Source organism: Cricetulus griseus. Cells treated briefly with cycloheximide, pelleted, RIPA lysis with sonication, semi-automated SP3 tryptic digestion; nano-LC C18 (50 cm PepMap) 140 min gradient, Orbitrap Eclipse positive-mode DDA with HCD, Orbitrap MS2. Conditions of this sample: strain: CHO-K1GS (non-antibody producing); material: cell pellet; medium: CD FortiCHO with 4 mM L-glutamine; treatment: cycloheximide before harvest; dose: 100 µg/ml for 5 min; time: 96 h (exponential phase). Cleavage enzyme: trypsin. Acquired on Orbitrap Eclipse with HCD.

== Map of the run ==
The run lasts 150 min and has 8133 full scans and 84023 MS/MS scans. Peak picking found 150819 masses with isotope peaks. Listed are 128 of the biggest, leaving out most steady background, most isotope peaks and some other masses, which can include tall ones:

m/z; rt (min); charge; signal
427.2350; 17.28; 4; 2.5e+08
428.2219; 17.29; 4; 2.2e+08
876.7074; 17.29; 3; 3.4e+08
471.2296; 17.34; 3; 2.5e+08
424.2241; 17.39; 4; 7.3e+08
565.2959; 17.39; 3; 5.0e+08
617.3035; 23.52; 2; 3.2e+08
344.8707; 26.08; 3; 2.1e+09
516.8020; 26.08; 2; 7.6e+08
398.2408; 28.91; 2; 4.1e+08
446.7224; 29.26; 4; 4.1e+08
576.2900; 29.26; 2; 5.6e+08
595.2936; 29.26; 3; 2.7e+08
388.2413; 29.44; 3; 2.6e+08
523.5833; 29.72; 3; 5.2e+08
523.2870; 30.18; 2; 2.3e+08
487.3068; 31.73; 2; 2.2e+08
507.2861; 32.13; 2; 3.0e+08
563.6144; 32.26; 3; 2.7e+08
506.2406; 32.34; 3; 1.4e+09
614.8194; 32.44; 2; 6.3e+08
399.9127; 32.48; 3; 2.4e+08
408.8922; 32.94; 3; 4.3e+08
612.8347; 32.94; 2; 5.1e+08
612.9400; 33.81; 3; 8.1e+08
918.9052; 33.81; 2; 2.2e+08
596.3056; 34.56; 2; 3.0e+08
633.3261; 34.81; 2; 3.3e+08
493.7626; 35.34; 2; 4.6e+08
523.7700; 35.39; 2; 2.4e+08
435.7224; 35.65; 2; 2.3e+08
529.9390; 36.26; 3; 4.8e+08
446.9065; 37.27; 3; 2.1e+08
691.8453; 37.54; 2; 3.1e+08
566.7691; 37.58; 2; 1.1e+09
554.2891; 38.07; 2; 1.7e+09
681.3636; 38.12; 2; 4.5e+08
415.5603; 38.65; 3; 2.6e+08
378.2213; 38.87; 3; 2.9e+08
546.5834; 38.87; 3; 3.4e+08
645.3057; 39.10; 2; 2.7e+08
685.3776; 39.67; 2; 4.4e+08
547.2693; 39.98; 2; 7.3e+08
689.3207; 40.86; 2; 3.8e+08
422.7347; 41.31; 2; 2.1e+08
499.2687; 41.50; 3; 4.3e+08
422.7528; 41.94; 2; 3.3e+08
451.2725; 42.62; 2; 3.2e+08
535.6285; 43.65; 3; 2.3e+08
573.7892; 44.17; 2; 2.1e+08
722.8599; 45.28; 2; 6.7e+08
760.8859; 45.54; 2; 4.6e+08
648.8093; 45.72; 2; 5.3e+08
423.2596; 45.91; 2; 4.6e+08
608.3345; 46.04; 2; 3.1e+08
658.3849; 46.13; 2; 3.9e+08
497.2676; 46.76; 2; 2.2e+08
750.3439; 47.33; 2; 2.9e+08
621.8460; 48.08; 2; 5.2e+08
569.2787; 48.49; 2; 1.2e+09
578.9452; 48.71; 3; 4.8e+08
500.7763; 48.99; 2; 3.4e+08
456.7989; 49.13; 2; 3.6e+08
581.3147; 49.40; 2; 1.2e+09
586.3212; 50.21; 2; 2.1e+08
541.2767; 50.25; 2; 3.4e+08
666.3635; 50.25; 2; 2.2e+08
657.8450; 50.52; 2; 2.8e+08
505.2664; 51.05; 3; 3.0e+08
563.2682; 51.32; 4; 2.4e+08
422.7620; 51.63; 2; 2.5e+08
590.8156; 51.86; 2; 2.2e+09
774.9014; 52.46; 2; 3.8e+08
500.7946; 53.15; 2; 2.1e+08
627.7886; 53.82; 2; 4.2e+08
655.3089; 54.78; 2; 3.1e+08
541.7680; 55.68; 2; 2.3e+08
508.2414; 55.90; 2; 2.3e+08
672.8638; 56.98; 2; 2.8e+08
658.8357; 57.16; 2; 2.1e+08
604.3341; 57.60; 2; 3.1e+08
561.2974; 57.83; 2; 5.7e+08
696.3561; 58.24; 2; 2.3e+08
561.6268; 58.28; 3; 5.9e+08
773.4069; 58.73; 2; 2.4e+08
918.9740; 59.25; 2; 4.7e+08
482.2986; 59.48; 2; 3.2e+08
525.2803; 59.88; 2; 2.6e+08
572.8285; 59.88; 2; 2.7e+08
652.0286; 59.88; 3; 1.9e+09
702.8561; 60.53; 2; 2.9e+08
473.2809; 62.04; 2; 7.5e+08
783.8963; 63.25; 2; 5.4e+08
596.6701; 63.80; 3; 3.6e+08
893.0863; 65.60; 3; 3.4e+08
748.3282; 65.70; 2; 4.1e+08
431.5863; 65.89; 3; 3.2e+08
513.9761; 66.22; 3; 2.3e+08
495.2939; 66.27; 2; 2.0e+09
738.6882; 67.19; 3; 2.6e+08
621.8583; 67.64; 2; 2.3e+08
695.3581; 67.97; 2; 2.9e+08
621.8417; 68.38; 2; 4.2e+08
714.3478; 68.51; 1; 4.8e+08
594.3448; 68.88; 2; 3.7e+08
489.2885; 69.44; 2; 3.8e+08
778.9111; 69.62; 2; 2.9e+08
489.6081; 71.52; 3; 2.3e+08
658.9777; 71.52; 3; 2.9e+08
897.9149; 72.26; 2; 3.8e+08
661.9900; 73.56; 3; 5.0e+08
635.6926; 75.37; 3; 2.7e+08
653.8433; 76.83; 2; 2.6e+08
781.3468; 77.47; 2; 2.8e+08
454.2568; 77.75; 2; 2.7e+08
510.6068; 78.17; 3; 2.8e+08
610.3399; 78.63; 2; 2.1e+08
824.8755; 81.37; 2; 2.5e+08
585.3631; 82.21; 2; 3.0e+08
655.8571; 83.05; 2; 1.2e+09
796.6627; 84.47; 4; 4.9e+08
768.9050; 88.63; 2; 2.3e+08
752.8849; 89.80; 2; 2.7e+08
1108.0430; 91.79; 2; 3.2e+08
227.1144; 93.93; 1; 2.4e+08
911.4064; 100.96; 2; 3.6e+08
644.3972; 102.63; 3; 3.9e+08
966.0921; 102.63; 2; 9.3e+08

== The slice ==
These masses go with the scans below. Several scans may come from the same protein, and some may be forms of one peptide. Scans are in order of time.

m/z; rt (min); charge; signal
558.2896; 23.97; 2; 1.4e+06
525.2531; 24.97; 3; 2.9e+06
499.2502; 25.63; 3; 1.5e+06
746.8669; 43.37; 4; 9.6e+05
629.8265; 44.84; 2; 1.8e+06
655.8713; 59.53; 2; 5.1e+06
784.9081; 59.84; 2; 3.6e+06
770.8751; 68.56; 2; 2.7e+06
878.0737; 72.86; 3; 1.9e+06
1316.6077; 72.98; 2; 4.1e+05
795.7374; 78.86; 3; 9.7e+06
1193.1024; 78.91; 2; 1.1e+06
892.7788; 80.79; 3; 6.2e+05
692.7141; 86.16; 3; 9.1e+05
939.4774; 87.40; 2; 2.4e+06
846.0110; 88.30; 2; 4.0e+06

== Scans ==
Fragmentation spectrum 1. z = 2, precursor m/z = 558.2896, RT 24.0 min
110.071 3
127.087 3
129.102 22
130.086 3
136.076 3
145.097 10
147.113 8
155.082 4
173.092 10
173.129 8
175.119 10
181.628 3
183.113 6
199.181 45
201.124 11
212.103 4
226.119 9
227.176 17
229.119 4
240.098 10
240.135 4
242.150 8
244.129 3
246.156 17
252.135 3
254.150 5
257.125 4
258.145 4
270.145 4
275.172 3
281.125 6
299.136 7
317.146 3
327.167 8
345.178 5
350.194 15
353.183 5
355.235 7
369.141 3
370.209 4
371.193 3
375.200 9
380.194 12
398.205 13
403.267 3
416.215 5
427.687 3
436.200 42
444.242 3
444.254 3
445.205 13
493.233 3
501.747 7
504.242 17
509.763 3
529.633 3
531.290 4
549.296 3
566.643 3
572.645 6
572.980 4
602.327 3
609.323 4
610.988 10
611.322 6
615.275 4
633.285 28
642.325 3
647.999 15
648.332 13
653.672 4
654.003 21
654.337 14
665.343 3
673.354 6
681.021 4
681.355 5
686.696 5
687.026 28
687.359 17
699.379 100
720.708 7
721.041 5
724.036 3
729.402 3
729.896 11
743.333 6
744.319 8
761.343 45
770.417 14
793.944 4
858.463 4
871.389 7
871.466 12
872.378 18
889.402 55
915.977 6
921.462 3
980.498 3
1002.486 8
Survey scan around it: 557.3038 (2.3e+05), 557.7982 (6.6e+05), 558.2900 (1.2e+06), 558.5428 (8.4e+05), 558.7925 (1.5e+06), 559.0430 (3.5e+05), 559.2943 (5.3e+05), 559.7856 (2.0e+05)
Likeliest peptide: LLQQEEEAR
Estimated probability: 0.99
Labelled peaks:
mz,ion
175.119,y(1)
199.181,a(2)
227.176,b(2)
246.156,y(2)
317.146,y(5)^2+
355.235,b(3)
370.209,internal LQQ
375.200,y(3)
436.200,y(7)-H2O^2+
445.205,y(7)^2+
493.233,y(8)-NH3^2+
501.747,y(8)^2+
504.242,y(4)
615.275,y(5)-H2O
633.285,y(5)
743.333,y(6)-H2O
744.319,y(6)-NH3
761.343,y(6)
871.389,y(7)-H2O
872.378,y(7)-NH3
889.402,y(7)
1002.486,y(8)

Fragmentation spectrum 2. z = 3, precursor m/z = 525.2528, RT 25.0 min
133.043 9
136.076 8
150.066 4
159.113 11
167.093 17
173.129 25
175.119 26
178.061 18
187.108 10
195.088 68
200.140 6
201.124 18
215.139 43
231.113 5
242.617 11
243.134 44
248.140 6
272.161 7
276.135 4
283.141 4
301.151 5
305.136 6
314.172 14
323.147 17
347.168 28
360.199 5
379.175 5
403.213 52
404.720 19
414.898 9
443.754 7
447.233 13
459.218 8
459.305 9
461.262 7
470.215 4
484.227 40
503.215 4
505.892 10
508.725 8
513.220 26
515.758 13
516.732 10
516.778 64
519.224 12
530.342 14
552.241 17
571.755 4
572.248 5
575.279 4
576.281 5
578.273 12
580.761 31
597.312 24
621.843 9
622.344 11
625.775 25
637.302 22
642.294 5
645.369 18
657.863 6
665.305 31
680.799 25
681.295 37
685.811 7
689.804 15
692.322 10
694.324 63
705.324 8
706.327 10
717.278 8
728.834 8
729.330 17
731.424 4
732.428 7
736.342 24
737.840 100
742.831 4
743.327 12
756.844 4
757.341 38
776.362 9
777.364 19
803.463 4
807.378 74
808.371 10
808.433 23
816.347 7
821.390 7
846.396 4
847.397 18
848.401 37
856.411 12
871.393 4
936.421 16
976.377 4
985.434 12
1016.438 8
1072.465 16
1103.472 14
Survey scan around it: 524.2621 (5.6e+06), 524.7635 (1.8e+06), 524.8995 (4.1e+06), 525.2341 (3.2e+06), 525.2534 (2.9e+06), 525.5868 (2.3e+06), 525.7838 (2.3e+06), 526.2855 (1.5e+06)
Likeliest peptide: VSNIQDENRDPMR
Estimated probability: 0.99
Labelled peaks:
mz,ion
159.113,a(2)
175.119,y(1)
187.108,b(2)
283.141,b(3)-H2O
301.151,b(3)
403.213,y(3)
459.218,y(7)^2+
516.732,y(8)^2+
571.755,y(9)-H2O^2+
572.248,y(9)-NH3^2+
580.761,y(9)^2+
637.302,y(10)^2+
685.811,y(11)-NH3^2+
694.324,y(11)^2+
728.834,y(12)-H2O^2+
729.330,y(12)-NH3^2+
737.840,y(12)^2+
Probably mixed in: GHQFSC(cam)VC(cam)LHGDR (3+), giving b(2) 195.088, b(3) 323.147, y(3) 347.168, b(4) 470.215, y(4) 484.227, y(5) 597.312, b(6) 717.278, y(6) 757.341, b(7) 816.347, y(7) 856.411, b(8) 976.377, y(8) 1016.438, y(9) 1103.472

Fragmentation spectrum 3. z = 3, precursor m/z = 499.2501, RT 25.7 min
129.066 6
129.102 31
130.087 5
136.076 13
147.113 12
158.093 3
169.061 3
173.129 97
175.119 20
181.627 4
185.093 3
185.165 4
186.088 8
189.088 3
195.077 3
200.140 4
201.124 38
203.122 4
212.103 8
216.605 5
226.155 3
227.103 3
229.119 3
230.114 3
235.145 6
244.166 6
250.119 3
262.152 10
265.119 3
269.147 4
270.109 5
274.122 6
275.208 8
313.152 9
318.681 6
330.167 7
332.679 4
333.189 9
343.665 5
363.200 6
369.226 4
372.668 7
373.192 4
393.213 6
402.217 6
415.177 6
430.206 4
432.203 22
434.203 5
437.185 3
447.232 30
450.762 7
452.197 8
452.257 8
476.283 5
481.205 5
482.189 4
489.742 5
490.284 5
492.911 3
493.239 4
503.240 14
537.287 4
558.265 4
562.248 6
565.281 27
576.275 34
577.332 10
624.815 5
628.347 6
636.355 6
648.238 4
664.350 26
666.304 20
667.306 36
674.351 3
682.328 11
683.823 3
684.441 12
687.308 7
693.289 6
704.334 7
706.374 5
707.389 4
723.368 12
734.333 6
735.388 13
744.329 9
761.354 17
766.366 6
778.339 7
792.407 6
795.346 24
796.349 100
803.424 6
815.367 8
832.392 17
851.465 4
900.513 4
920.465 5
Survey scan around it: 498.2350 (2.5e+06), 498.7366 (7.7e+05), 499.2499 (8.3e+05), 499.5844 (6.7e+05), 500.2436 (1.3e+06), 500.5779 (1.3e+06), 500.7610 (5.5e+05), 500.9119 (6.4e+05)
Likeliest peptide: KYC(cam)LVAGQENASR
Estimated probability: 0.99
Labelled peaks:
mz,ion
136.076,imm. Y
158.093,y(1)-NH3
175.119,y(1)
262.152,y(2)
332.679,b(5)^2+
333.189,y(3)
343.665,y(6)-H2O^2+
372.668,y(7)-NH3^2+
373.192,internal C(cam)LV
430.206,y(4)-NH3
437.185,internal YC(cam)L
447.232,y(4)
452.197,b(3)
537.287,a(4)
558.265,y(5)-H2O
565.281,b(4)
576.275,y(5)
636.355,a(5)
664.350,b(5)
687.308,y(6)-NH3
704.334,y(6)
707.389,a(6)
735.388,b(6)
744.329,y(7)-NH3
761.354,y(7)
792.407,b(7)
815.367,y(8)-NH3
832.392,y(8)
920.465,b(8)

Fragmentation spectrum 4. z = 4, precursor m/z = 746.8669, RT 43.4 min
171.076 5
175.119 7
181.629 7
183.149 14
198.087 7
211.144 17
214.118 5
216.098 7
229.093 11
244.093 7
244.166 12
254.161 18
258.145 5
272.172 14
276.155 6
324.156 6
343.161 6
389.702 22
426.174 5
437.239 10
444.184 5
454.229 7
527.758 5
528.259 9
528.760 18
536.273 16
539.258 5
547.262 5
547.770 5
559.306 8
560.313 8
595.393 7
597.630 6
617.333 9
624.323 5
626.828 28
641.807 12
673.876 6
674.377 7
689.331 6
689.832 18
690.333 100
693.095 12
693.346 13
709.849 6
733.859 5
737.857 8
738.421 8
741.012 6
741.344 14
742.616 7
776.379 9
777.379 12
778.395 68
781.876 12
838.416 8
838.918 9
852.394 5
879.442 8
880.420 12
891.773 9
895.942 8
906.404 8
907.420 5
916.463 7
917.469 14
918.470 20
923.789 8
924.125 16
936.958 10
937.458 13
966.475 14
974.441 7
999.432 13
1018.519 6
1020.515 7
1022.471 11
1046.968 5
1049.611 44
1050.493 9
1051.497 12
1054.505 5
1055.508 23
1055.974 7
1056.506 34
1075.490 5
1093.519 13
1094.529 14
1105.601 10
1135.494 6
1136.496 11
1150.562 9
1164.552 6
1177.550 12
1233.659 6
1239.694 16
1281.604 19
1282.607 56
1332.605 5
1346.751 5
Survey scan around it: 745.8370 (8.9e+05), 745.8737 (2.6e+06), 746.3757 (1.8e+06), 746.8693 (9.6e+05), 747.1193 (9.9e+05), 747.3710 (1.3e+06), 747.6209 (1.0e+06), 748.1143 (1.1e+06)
Likeliest peptide: QSPPLAGREEEPGLGDSGIQSTPGSGHAPR
Estimated probability: 0.90
Labelled peaks:
mz,ion
175.119,y(1)
198.087,b(2)-H2O
216.098,b(2)
254.161,y(2)-H2O
258.145,internal SGI
272.172,y(2)
343.161,internal GLGD
389.702,y(8)^2+
539.258,y(11)-NH3^2+
547.770,y(11)^2+
597.630,y(19)^3+
624.323,y(6)
693.095,y(28)^4+
693.346,y(28)^4+ M+1
733.859,y(15)^2+
742.616,precursor-NH3^4+
778.395,y(8)
838.416,y(18)-H2O^2+
838.918,y(18)-H2O^2+ M+1
852.394,b(17)-NH3^2+
879.442,y(9)
880.420,b(18)-H2O^2+
895.942,y(19)^2+
918.470,b(9)-H2O
923.789,y(28)^3+
924.125,y(28)^3+ M+1
936.958,b(19)-H2O^2+
937.458,b(19)-H2O^2+ M+1
966.475,y(10)
1094.529,y(11)
1177.550,b(11)-NH3

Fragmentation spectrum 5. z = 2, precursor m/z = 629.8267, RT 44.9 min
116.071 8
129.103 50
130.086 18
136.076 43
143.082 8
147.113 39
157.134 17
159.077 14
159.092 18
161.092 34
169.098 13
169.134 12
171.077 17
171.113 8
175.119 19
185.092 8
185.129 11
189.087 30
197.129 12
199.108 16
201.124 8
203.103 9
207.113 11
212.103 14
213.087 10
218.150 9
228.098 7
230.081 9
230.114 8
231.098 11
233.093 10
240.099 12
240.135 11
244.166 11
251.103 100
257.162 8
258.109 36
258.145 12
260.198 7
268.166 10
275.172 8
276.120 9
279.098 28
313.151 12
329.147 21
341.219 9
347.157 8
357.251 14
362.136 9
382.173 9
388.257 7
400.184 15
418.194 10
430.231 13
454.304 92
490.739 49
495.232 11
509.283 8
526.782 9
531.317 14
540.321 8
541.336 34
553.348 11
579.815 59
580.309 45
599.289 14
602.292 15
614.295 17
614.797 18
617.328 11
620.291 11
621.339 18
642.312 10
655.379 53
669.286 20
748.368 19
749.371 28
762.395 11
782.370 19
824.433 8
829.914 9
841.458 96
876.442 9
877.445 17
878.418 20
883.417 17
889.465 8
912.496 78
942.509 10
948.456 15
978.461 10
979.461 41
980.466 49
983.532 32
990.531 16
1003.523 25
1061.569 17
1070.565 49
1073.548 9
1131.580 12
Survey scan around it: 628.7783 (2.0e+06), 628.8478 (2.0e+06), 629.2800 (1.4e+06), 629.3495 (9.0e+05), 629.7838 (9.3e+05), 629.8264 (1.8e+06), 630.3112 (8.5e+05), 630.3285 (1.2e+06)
Likeliest peptide: TSSAAWNSPPLK
Estimated probability: 0.99
Labelled peaks:
mz,ion
129.103,y(1)-H2O
130.086,y(1)-NH3
147.113,y(1)
159.092,imm. W
161.092,a(2)
171.077,b(2)-H2O
189.087,b(2)
212.103,internal SAA-H2O
230.114,internal SAA
258.109,b(3)-H2O
260.198,y(2)
276.120,b(3)
329.147,b(4)-H2O
347.157,b(4)
357.251,y(3)
400.184,b(5)-H2O
418.194,b(5)
454.304,y(4)
526.782,y(10)-H2O^2+
541.336,y(5)
655.379,y(6)
824.433,y(7)-NH3
841.458,y(7)
912.496,y(8)
983.532,y(9)
1070.565,y(10)
Probably mixed in: DYTEMNDLQK (2+), giving y(2) 275.172, b(2) 279.098, y(3) 388.257, y(5) 617.328, y(6) 748.368, y(8) 978.461

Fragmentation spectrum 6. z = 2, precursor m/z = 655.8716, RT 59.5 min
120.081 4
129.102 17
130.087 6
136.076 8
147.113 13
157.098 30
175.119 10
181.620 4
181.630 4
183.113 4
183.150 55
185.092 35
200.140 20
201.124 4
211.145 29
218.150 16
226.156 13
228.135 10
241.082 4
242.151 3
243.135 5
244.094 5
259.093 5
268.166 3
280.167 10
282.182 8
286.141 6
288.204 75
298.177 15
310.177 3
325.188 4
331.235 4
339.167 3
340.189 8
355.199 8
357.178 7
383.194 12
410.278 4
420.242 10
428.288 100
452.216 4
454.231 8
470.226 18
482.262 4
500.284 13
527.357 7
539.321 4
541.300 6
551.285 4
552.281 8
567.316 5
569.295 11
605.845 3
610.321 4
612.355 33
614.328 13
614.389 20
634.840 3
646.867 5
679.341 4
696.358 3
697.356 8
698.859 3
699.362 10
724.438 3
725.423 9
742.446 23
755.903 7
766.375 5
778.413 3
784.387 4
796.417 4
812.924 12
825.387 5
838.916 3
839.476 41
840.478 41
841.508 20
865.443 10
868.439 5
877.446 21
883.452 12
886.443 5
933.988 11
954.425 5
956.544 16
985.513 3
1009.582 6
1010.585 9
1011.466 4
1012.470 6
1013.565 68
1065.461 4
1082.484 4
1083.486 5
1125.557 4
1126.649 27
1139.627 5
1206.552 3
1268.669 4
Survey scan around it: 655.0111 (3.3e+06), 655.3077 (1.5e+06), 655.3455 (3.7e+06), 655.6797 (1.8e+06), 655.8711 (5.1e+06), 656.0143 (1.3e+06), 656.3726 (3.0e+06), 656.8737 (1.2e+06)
Likeliest peptide: SPLGDVQSVPLAK
Estimated probability: 0.99
Labelled peaks:
mz,ion
129.102,y(1)-H2O
130.087,y(1)-NH3
147.113,y(1)
157.098,a(2)
185.092,b(2)
200.140,y(2)-H2O
201.124,y(2)-NH3
218.150,y(2)
228.135,internal VQ
268.166,internal PLG
280.167,b(3)-H2O
282.182,internal PLA
286.141,internal LGD
298.177,b(3)
331.235,y(3)
355.199,b(4)
383.194,internal PLGD
410.278,y(4)-H2O
428.288,y(4)
452.216,b(5)-H2O
470.226,b(5)
482.262,internal PLGDV
527.357,y(5)
541.300,a(6)
551.285,b(6)-H2O
569.295,b(6)
610.321,internal PLGDVQ
612.355,y(12)^2+
614.389,y(6)
646.867,precursor-H2O^2+
679.341,b(7)-H2O
697.356,b(7)
724.438,y(7)-H2O
725.423,y(7)-NH3
742.446,y(7)
766.375,b(8)-H2O
784.387,b(8)
865.443,b(9)-H2O
883.452,b(9)
956.544,y(9)
1013.565,y(10)
1126.649,y(11)
Probably mixed in: PLENLEEEGLPKNPDLR (3+), giving y(1) 175.119, b(2) 211.145, y(2) 288.204, b(3) 340.189, b(4) 454.231, y(4) 500.284, b(5) 567.316, y(5) 614.328, b(6) 696.358, y(7) 839.476, y(9) 1009.582, b(9) 1011.466

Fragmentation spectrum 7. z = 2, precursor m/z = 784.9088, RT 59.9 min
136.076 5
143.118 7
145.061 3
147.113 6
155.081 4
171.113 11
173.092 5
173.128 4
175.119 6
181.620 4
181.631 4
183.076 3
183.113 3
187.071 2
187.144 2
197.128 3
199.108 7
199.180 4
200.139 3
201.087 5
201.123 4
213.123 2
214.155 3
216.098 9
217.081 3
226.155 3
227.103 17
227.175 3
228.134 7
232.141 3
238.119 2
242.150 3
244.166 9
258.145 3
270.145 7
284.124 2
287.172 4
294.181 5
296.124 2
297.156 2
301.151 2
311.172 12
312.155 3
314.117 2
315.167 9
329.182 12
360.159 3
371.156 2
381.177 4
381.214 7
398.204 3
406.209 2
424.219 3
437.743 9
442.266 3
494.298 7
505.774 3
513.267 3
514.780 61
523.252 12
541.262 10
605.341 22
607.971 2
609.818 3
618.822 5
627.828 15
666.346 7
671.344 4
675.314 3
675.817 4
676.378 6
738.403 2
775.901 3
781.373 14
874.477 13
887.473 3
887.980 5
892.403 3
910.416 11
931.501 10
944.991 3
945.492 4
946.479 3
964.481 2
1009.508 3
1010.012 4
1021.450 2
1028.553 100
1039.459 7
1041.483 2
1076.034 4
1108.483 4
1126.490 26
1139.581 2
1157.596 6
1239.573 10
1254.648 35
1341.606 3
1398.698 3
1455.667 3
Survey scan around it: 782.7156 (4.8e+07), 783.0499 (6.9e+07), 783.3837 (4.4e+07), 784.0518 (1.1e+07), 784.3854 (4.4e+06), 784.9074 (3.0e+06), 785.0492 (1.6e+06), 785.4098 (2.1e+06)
Likeliest peptide: GLGSPEPGPTAPYLGR
Estimated probability: 0.99
Labelled peaks:
mz,ion
136.076,imm. Y
143.118,a(2)
145.061,internal GS
155.081,internal PG
171.113,b(2)
173.092,internal TA
175.119,y(1)
199.108,internal PT
200.139,a(3)
227.103,internal PE
228.134,b(3)
232.141,y(2)
258.145,internal LGS
270.145,internal PTA
284.124,internal EPG
287.172,a(4)
297.156,b(4)-H2O
315.167,b(4)
371.156,internal GSPE
381.177,internal PEPG
424.219,internal PGPTA
437.743,y(8)^2+
505.774,y(10)-H2O^2+
513.267,a(6)
514.780,y(10)^2+
523.252,b(6)-H2O
541.262,b(6)
605.341,y(5)
618.822,y(12)-H2O^2+
627.828,y(12)^2+
671.344,y(13)^2+
676.378,y(6)
775.901,precursor-H2O^2+
874.477,y(8)
931.501,y(9)
964.481,b(11)
1028.553,y(10)
1139.581,y(11)-H2O
1157.596,y(11)
1254.648,y(12)
1398.698,y(14)

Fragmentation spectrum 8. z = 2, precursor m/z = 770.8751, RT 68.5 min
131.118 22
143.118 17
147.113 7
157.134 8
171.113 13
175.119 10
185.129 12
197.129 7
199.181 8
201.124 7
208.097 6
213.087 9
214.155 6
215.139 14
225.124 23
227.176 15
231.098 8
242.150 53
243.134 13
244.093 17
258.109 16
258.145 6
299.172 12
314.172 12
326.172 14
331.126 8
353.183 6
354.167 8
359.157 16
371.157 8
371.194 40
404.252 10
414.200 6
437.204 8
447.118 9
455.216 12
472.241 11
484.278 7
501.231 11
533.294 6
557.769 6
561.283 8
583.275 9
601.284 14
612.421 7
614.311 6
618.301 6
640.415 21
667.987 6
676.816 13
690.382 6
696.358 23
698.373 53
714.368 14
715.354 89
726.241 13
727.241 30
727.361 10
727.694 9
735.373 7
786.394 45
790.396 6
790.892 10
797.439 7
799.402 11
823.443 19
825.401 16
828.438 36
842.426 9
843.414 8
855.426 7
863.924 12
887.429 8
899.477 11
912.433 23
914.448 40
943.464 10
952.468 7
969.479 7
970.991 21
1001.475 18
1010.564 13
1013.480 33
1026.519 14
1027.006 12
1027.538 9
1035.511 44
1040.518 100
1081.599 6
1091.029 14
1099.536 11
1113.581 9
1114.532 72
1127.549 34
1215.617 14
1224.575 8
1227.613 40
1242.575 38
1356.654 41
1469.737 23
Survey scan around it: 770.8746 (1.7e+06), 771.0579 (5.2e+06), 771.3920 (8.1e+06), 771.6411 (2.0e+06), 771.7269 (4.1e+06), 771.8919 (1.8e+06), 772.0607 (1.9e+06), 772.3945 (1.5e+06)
Likeliest peptide: GLQDSPDLPWQER
Estimated probability: 0.99
Labelled peaks:
mz,ion
143.118,a(2)
171.113,b(2)
175.119,y(1)
299.172,b(3)
326.172,internal PDL
331.126,internal QDS
414.200,b(4)
501.231,b(5)
618.301,y(4)
676.816,y(11)-H2O^2+
715.354,y(5)
828.438,y(6)
943.464,y(7)
1040.518,y(8)
1127.549,y(9)
1224.575,y(10)-H2O
1242.575,y(10)
Probably mixed in: IQEITEQLEITTSEYEKEK (3+), giving y(1) 147.113, b(2) 242.150, b(3) 371.194, y(3) 404.252, b(4) 484.278, y(4) 533.294, y(5) 696.358, b(6) 714.368, y(6) 825.401, b(7) 842.426, y(7) 912.433, y(8) 1013.480, y(9) 1114.532, y(10) 1227.613, y(11) 1356.654, y(12) 1469.737

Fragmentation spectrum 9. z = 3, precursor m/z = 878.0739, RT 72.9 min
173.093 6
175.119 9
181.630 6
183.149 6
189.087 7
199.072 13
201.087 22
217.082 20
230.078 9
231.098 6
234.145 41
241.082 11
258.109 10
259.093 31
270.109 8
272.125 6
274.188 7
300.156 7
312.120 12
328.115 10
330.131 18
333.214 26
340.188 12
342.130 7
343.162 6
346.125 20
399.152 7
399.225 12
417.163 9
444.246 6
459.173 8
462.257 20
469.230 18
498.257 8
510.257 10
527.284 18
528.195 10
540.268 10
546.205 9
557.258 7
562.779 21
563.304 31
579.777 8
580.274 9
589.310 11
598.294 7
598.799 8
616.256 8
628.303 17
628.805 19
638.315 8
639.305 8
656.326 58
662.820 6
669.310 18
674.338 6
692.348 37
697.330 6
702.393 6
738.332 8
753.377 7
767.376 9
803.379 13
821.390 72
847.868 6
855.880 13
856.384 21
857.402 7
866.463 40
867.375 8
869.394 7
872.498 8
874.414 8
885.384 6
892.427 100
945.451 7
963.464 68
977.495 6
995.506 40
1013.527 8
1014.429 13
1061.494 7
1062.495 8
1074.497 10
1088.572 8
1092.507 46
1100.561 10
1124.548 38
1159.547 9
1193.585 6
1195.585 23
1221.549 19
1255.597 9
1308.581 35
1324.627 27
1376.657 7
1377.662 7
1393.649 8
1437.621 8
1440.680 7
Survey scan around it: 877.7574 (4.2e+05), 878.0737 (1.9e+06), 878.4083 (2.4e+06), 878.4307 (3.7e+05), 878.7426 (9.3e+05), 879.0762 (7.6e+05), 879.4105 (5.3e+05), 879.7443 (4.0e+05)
Likeliest peptide: VGLEQEPIEEAESEEAAEETEVSK
Estimated probability: 0.99
Labelled peaks:
mz,ion
173.093,internal EA-CO
189.087,internal ES-CO
199.072,internal ES-H2O
201.087,internal EA
217.082,internal ES
231.098,internal ET
234.145,y(2)
241.082,internal EE-H2O
258.109,internal EQ
259.093,internal EE
272.125,internal EAA
300.156,internal GLE
312.120,internal EEA-H2O
328.115,internal ESE-H2O
330.131,internal EEA
333.214,y(3)
340.188,internal EPI
346.125,internal ESE
399.225,b(4)
417.163,internal EAES
444.246,y(4)-H2O
459.173,internal EEAE
462.257,y(4)
469.230,internal EPIE
510.257,b(5)-NH3
527.284,b(5)
540.268,internal PIEEA
563.304,y(5)
638.315,b(6)-H2O
639.305,b(6)-NH3
656.326,b(6)
669.310,internal PIEEAE
674.338,y(6)-H2O
692.348,y(6)
753.377,b(7)
803.379,y(7)-H2O
821.390,y(7)
866.463,b(8)
874.414,y(8)-H2O
892.427,y(8)
945.451,y(9)-H2O
963.464,y(9)
977.495,b(9)-H2O
995.506,b(9)
1074.497,y(10)-H2O
1092.507,y(10)
1124.548,b(10)
1195.585,b(11)
1221.549,y(11)
1308.581,y(12)
1324.627,b(12)
1393.649,b(13)-H2O
1437.621,y(13)

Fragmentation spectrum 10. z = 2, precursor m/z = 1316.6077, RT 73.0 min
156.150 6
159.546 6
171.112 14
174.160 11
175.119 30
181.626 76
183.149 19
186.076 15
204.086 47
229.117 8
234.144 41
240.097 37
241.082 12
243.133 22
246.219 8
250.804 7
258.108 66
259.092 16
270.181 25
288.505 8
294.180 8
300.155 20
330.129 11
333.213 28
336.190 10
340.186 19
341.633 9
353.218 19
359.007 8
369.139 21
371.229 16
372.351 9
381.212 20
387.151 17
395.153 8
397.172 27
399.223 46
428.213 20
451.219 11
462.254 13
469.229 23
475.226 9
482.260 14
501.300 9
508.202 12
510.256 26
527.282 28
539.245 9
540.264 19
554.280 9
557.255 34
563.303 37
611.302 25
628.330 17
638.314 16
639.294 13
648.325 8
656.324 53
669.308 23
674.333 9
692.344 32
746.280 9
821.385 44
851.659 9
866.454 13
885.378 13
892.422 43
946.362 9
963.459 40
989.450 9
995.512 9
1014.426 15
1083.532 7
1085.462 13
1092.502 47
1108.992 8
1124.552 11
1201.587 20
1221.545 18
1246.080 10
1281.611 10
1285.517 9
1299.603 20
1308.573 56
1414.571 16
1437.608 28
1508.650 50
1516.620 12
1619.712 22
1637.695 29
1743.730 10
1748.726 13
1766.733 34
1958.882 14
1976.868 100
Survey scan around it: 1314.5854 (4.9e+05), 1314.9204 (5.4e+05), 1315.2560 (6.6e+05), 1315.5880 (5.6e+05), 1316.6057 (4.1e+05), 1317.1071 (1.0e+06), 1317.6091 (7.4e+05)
Same neutral mass as scan 9, in a different charge state and at about the same time. Recurring here: that scan's y(6), y(7), y(8), y(9), y(10), y(11), y(12) and y(13).
Likeliest peptide: VGLEQEPIEEAESEEAAEETEVSK
Estimated probability: 0.99
Labelled peaks:
mz,ion
171.112,internal GL
229.117,internal EV
234.144,y(2)
240.097,internal EQ-H2O
241.082,internal EE-H2O
243.133,internal LE
258.108,internal EQ
259.092,internal EE
270.181,b(3)
300.155,internal GLE
330.129,internal EEA
333.213,y(3)
340.186,internal EPI
369.139,internal EQE-H2O
371.229,a(4)
381.212,b(4)-H2O
387.151,internal EQE
399.223,b(4)
428.213,internal GLEQ
462.254,y(4)
469.229,internal EPIE
510.256,b(5)-NH3
527.282,b(5)
540.264,internal PIEEA
563.303,y(5)
628.330,a(6)
638.314,b(6)-H2O
639.294,b(6)-NH3
656.324,b(6)
669.308,internal PIEEAE
674.333,y(6)-H2O
692.344,y(6)
821.385,y(7)
866.454,b(8)
892.422,y(8)
963.459,y(9)
995.512,b(9)
1092.502,y(10)
1108.992,y(20)-NH3^2+
1124.552,b(10)
1221.545,y(11)
1308.573,y(12)
1437.608,y(13)
1508.650,y(14)
1637.695,y(15)
1748.726,y(16)-H2O
1766.733,y(16)
1958.882,y(18)-H2O
1976.868,y(18)

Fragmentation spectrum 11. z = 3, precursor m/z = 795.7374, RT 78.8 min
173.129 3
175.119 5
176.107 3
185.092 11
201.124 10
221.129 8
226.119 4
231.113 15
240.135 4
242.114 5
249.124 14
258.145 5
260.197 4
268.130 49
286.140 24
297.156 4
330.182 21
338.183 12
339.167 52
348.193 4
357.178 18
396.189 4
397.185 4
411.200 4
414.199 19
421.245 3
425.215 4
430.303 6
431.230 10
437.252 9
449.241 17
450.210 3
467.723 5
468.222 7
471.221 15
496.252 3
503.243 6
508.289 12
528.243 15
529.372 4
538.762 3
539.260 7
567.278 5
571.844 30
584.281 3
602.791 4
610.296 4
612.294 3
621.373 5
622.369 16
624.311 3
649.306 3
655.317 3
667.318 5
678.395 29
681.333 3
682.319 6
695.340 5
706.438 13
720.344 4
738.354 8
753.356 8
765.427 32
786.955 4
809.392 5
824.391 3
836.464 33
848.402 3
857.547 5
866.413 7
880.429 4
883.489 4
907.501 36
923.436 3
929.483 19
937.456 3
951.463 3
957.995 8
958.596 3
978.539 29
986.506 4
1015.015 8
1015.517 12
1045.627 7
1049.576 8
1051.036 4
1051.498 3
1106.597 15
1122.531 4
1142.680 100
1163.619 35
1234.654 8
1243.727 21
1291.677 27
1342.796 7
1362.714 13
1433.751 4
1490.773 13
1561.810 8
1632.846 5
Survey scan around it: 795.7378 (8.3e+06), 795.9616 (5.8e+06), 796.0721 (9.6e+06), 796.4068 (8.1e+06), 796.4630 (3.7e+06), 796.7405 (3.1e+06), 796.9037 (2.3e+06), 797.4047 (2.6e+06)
Likeliest peptide: (ac)-AATAGGGPGAAAGAAGAGGAAAASGLAVYR
Estimated probability: 0.99
Labelled peaks:
mz,ion
175.119,y(1)
185.092,b(2)
226.119,internal PGA
258.145,a(3)
268.130,b(3)-H2O
286.140,b(3)
297.156,internal PGAA
338.183,y(2)
339.167,b(4)-H2O
357.178,b(4)
396.189,b(5)-H2O
414.199,b(5)
425.215,internal PGAAAG
437.252,y(3)
471.221,b(6)
508.289,y(4)
528.243,b(7)
621.373,y(5)
678.395,y(6)
682.319,b(9)
753.356,b(10)
765.427,y(7)
824.391,b(11)
836.464,y(8)
907.501,y(9)
929.483,y(23)^2+
957.995,y(24)^2+
978.539,y(10)
986.506,y(25)^2+
1015.015,y(26)^2+
1015.517,y(26)^2+ M+1
1049.576,y(11)
1106.597,y(12)
1163.619,y(13)
1234.654,y(14)
1291.677,y(15)
1362.714,y(16)
1433.751,y(17)
1490.773,y(18)
1561.810,y(19)
1632.846,y(20)
Probably mixed in: FTVTPSTTQVVGILK (2+), giving b(2) 249.124, y(2) 260.197, b(3) 348.193, y(4) 430.303, b(4) 449.241, y(5) 529.372, y(8) 857.547, y(9) 958.596, y(10) 1045.627, y(11) 1142.680, y(12) 1243.727, y(13) 1342.796

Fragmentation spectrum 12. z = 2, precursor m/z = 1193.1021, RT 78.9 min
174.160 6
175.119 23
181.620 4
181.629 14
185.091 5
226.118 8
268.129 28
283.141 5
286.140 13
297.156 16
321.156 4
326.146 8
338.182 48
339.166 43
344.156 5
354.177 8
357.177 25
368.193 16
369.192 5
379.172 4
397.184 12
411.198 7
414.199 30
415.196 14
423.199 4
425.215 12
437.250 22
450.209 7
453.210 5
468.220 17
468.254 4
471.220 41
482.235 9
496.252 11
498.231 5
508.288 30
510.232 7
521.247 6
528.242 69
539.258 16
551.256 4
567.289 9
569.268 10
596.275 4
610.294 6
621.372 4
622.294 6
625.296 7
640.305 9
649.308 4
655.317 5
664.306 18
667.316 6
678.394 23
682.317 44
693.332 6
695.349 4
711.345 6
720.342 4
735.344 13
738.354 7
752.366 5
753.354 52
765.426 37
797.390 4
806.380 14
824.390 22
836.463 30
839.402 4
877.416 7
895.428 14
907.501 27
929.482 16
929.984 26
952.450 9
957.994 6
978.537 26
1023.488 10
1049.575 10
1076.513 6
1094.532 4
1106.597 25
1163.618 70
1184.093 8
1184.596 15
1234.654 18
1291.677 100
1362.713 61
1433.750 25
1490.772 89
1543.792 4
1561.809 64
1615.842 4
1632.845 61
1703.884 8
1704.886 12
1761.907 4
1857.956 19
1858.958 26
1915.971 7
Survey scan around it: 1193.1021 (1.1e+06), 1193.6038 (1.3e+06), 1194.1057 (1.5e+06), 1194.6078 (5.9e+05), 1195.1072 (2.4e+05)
Same neutral mass as scan 11, in a different charge state and at about the same time. Recurring here: scan 11's y(15), y(16), y(17), y(18), y(19), y(20), y(23)^2+ and y(24)^2+.
Likeliest peptide: (ac)-AATAGGGPGAAAGAAGAGGAAAASGLAVYR
Estimated probability: 0.99
Labelled peaks:
mz,ion
175.119,y(1)
185.091,b(2)
226.118,internal PGA
268.129,b(3)-H2O
283.141,internal GPGA
286.140,b(3)
297.156,internal PGAA
321.156,y(2)-NH3
338.182,y(2)
339.166,b(4)-H2O
357.177,b(4)
368.193,internal PGAAA
414.199,b(5)
425.215,internal PGAAAG
437.250,y(3)
453.210,b(6)-H2O
471.220,b(6)
508.288,y(4)
510.232,b(7)-H2O
528.242,b(7)
621.372,y(5)
625.296,b(8)
664.306,b(9)-H2O
678.394,y(6)
682.317,b(9)
735.344,b(10)-H2O
753.354,b(10)
765.426,y(7)
806.380,b(11)-H2O
824.390,b(11)
836.463,y(8)
877.416,b(12)-H2O
895.428,b(12)
907.501,y(9)
929.482,y(23)^2+
929.984,y(23)^2+ M+1
952.450,b(13)
957.994,y(24)^2+
978.537,y(10)
1023.488,b(14)
1049.575,y(11)
1076.513,b(15)-H2O
1094.532,b(15)
1106.597,y(12)
1163.618,y(13)
1184.093,precursor-H2O^2+
1184.596,precursor-NH3^2+
1234.654,y(14)
1291.677,y(15)
1362.713,y(16)
1433.750,y(17)
1490.772,y(18)
1543.792,y(19)-H2O
1561.809,y(19)
1632.845,y(20)
1703.884,y(21)
1704.886,y(21) M+1
1857.956,y(23)
1858.958,y(23) M+1

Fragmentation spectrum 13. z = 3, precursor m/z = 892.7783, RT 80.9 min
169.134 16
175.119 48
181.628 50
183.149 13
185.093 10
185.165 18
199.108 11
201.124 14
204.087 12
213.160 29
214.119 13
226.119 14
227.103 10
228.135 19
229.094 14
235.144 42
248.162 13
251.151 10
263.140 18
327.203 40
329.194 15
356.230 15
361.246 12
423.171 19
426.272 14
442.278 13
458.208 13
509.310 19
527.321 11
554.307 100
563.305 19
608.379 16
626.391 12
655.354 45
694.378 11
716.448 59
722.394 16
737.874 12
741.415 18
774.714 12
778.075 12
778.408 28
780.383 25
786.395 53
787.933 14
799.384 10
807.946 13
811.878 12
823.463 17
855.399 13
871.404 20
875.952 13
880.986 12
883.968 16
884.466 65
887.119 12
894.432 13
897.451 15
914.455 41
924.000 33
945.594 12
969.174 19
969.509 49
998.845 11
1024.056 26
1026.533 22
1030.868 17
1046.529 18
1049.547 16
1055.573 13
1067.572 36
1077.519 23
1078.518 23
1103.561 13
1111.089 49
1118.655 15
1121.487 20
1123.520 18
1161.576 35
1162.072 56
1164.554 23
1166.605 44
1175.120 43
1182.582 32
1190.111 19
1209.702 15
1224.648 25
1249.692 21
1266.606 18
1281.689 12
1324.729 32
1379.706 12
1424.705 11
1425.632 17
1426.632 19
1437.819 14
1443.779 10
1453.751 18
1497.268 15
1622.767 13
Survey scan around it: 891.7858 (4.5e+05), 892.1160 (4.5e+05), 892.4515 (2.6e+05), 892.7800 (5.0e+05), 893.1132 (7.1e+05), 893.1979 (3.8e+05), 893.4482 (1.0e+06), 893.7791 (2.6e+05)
Likeliest peptide: VLNVTVDVQSPVC(cam)TSYQMTPQGPR
Estimated probability: 0.99
Labelled peaks:
mz,ion
175.119,y(1)
185.165,a(2)
213.160,b(2)
327.203,b(3)
329.194,y(3)
423.171,internal YQM
426.272,b(4)
458.208,internal PVC(cam)T
509.310,b(5)-H2O
527.321,b(5)
554.307,y(5)
608.379,b(6)-H2O
626.391,b(6)
655.354,y(6)
741.415,b(7)
786.395,y(7)
823.463,b(8)-NH3
914.455,y(8)
1055.573,b(10)
1077.519,y(9)
1078.518,y(9) M+1
1164.554,y(10)
1425.632,y(12)
1426.632,y(12) M+1

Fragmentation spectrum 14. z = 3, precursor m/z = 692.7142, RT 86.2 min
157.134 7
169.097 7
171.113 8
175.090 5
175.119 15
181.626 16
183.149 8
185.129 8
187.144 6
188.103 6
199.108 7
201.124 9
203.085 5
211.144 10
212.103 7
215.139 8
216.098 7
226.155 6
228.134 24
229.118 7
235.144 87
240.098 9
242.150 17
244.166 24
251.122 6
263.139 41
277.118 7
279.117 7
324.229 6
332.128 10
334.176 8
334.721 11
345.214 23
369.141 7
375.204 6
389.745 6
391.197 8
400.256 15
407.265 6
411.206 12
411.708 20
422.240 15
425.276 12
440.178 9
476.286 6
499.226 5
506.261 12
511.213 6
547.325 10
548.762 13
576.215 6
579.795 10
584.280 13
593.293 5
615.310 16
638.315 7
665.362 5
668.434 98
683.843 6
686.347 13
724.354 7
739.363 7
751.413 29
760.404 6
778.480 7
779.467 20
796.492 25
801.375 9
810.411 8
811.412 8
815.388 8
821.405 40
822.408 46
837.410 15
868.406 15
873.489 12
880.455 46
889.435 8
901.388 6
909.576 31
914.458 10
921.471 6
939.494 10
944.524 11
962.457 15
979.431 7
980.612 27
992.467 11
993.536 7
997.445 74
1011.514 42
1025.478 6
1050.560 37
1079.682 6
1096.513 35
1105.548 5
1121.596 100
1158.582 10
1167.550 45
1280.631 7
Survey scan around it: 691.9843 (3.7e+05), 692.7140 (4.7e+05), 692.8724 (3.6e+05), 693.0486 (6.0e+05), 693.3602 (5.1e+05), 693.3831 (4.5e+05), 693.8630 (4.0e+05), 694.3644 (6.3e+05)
Likeliest peptide: APPGVSETEEVALQPLLTPK
Estimated probability: 0.99
Labelled peaks:
mz,ion
169.097,b(2)
226.155,y(2)-H2O
244.166,y(2)
324.229,internal PLL
334.721,y(6)^2+
345.214,y(3)
389.745,y(7)-H2O^2+
422.240,b(5)
425.276,internal PLLT
638.315,b(7)
668.434,y(6)
739.363,b(8)
778.480,y(7)-H2O
779.467,y(7)-NH3
796.492,y(7)
868.406,b(9)
909.576,y(8)
979.431,b(10)-H2O
980.612,y(9)
997.445,b(10)
1079.682,y(10)
1096.513,b(11)
1167.550,b(12)
1280.631,b(13)
Probably mixed in: AEDNADTLALVFEAPNQEK (3+), giving y(5) 615.310, y(6) 686.347, y(7) 815.388, b(9) 901.388, y(8) 962.457

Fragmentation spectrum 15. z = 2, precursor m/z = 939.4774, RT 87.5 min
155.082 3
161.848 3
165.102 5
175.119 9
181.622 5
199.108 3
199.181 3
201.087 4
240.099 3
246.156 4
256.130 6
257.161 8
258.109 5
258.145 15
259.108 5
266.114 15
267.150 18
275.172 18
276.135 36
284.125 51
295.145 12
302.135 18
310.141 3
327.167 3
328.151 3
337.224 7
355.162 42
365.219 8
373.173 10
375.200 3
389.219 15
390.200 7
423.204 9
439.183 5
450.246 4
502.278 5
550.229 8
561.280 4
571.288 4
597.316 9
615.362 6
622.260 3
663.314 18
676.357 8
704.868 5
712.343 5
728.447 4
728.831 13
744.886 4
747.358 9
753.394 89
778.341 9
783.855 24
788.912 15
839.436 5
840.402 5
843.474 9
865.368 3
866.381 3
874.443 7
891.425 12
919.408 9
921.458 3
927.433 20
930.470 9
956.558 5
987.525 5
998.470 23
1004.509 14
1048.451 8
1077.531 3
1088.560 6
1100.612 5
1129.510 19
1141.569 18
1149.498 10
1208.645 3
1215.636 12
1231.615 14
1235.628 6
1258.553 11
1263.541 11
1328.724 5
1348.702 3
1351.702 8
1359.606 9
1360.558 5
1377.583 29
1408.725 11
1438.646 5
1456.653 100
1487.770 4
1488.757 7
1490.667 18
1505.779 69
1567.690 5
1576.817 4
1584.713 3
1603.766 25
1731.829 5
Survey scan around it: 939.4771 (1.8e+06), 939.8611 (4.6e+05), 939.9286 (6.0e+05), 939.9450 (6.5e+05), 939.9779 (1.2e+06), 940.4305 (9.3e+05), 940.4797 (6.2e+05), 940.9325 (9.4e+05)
Likeliest peptide: (ac)-GTTAPGPIHLLDLC(cam)DQK
Estimated probability: 0.99
Labelled peaks:
mz,ion
155.082,internal PG
201.087,b(2)
257.161,y(2)-H2O
258.145,y(2)-NH3
275.172,y(2)
284.125,b(3)-H2O
302.135,b(3)
327.167,internal TAPG
355.162,b(4)-H2O
365.219,internal PGPI
373.173,b(4)
390.200,y(3)
502.278,internal PGPIH
550.229,y(4)
571.288,y(9)^2+
615.362,internal PGPIHL
663.314,y(5)
676.357,y(11)^2+
704.868,y(12)^2+
744.886,b(14)^2+
753.394,y(13)^2+
778.341,y(6)
788.912,y(14)^2+
839.436,y(15)^2+
874.443,b(9)
891.425,y(7)
930.470,precursor-H2O^2+
987.525,b(10)
1004.509,y(8)
1100.612,b(11)
1141.569,y(9)
1215.636,b(12)
1328.724,b(13)
1351.702,y(11)
1408.725,y(12)
1487.770,y(13)-H2O
1488.757,b(14)
1505.779,y(13)
1576.817,y(14)
1731.829,b(16)
Probably mixed in: FFQPTEMASQDFFQR (2+), giving y(1) 175.119, b(2) 295.145, b(3) 423.204, y(3) 450.246, y(4) 597.316, y(5) 712.343, y(6) 840.402, y(7) 927.433, y(8) 998.470, y(9) 1129.510, y(10) 1258.553, y(11) 1359.606, y(12) 1456.653, y(13) 1584.713

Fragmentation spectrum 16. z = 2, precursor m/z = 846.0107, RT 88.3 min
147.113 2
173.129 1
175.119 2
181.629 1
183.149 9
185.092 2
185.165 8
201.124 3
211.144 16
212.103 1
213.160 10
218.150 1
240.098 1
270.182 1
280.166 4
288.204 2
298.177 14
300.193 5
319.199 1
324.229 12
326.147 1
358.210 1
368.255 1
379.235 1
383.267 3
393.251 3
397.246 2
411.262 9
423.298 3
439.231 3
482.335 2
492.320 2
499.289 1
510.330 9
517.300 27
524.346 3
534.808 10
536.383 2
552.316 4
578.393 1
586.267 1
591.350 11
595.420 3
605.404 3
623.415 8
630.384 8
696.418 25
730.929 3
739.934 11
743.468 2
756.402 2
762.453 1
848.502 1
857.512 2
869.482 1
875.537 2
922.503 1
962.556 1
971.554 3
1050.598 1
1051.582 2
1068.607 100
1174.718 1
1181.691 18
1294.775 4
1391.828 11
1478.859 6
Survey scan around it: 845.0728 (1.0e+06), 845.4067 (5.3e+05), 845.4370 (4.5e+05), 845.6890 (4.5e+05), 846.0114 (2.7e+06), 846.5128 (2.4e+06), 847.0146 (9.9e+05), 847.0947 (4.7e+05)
Likeliest peptide: VLSPILPNNILPTTAK
Estimated probability: 0.99
Labelled peaks:
mz,ion
147.113,y(1)
183.149,internal PI-CO
185.092,internal SP
185.165,a(2)
201.124,y(2)-NH3
211.144,internal PI
212.103,internal PN
213.160,b(2)
218.150,y(2)
280.166,internal LSP-H2O
298.177,internal LSP
300.193,b(3)
319.199,y(3)
324.229,internal PIL
326.147,internal PNN
379.235,b(4)-H2O
397.246,b(4)
411.262,internal LSPI
439.231,internal LPNN
482.335,a(5)
492.320,b(5)-H2O
499.289,y(5)-H2O
510.330,b(5)
517.300,y(5)
534.808,y(10)^2+
552.316,internal PNNIL
591.350,y(11)^2+
595.420,a(6)
605.404,b(6)-H2O
623.415,b(6)
630.384,y(6)
696.418,y(13)^2+
730.929,y(14)-H2O^2+
739.934,y(14)^2+
743.468,y(7)
857.512,y(8)
971.554,y(9)
1050.598,y(10)-H2O
1051.582,y(10)-NH3
1068.607,y(10)
1174.718,b(11)
1181.691,y(11)
1294.775,y(12)
1391.828,y(13)
1478.859,y(14)

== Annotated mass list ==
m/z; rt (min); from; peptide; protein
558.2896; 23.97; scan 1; LLQQEEEAR; Inner centromere protein (A0A8C2MS42)
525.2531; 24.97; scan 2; VSNIQDENRDPMR; Inner centromere protein (A0A8C2MS42)
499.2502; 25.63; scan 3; KYC(cam)LVAGQENASR; Inner centromere protein (A0A8C2MS42)
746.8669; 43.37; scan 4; QSPPLAGREEEPGLGDSGIQSTPGSGHAPR; Zdhhc5
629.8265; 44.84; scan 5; TSSAAWNSPPLK; Inner centromere protein (A0A8C2MS42)
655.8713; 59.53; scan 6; SPLGDVQSVPLAK; Inner centromere protein (A0A8C2MS42)
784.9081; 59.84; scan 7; GLGSPEPGPTAPYLGR; Zdhhc5
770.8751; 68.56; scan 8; GLQDSPDLPWQER; Inner centromere protein (A0A8C2MS42)
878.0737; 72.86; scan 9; VGLEQEPIEEAESEEAAEETEVSK; Inner centromere protein (A0A8C2MS42)
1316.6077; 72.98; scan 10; VGLEQEPIEEAESEEAAEETEVSK; Inner centromere protein (A0A8C2MS42)
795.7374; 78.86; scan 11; (ac)-AATAGGGPGAAAGAAGAGGAAAASGLAVYR; Smarcc1
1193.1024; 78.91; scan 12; (ac)-AATAGGGPGAAAGAAGAGGAAAASGLAVYR; Smarcc1
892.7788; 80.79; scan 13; VLNVTVDVQSPVC(cam)TSYQMTPQGPR; Inner centromere protein (A0A8C2MS42)
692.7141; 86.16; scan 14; APPGVSETEEVALQPLLTPK; Zdhhc5
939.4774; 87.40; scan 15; (ac)-GTTAPGPIHLLDLC(cam)DQK; Inner centromere protein (A0A8C2MS42)
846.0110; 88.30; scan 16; VLSPILPNNILPTTAK; Inner centromere protein (A0A8C2MS42)

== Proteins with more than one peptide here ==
- Scans 1, 2, 3, 5, 6, 8, 9, 10, 13, 15 and 16: 10 peptides of Inner centromere protein (A0A8C2MS42). These scans cover residues 2-18, 71-83, 249-303, 341-364, 619-627, 732-755 and 835-846 of its 861 residues.
- Scans 4, 7 and 14: 3 peptides of Palmitoyltransferase (Zdhhc5, G3HRH7). These scans cover residues 553-582, 618-633 and 642-661 of its 715 residues.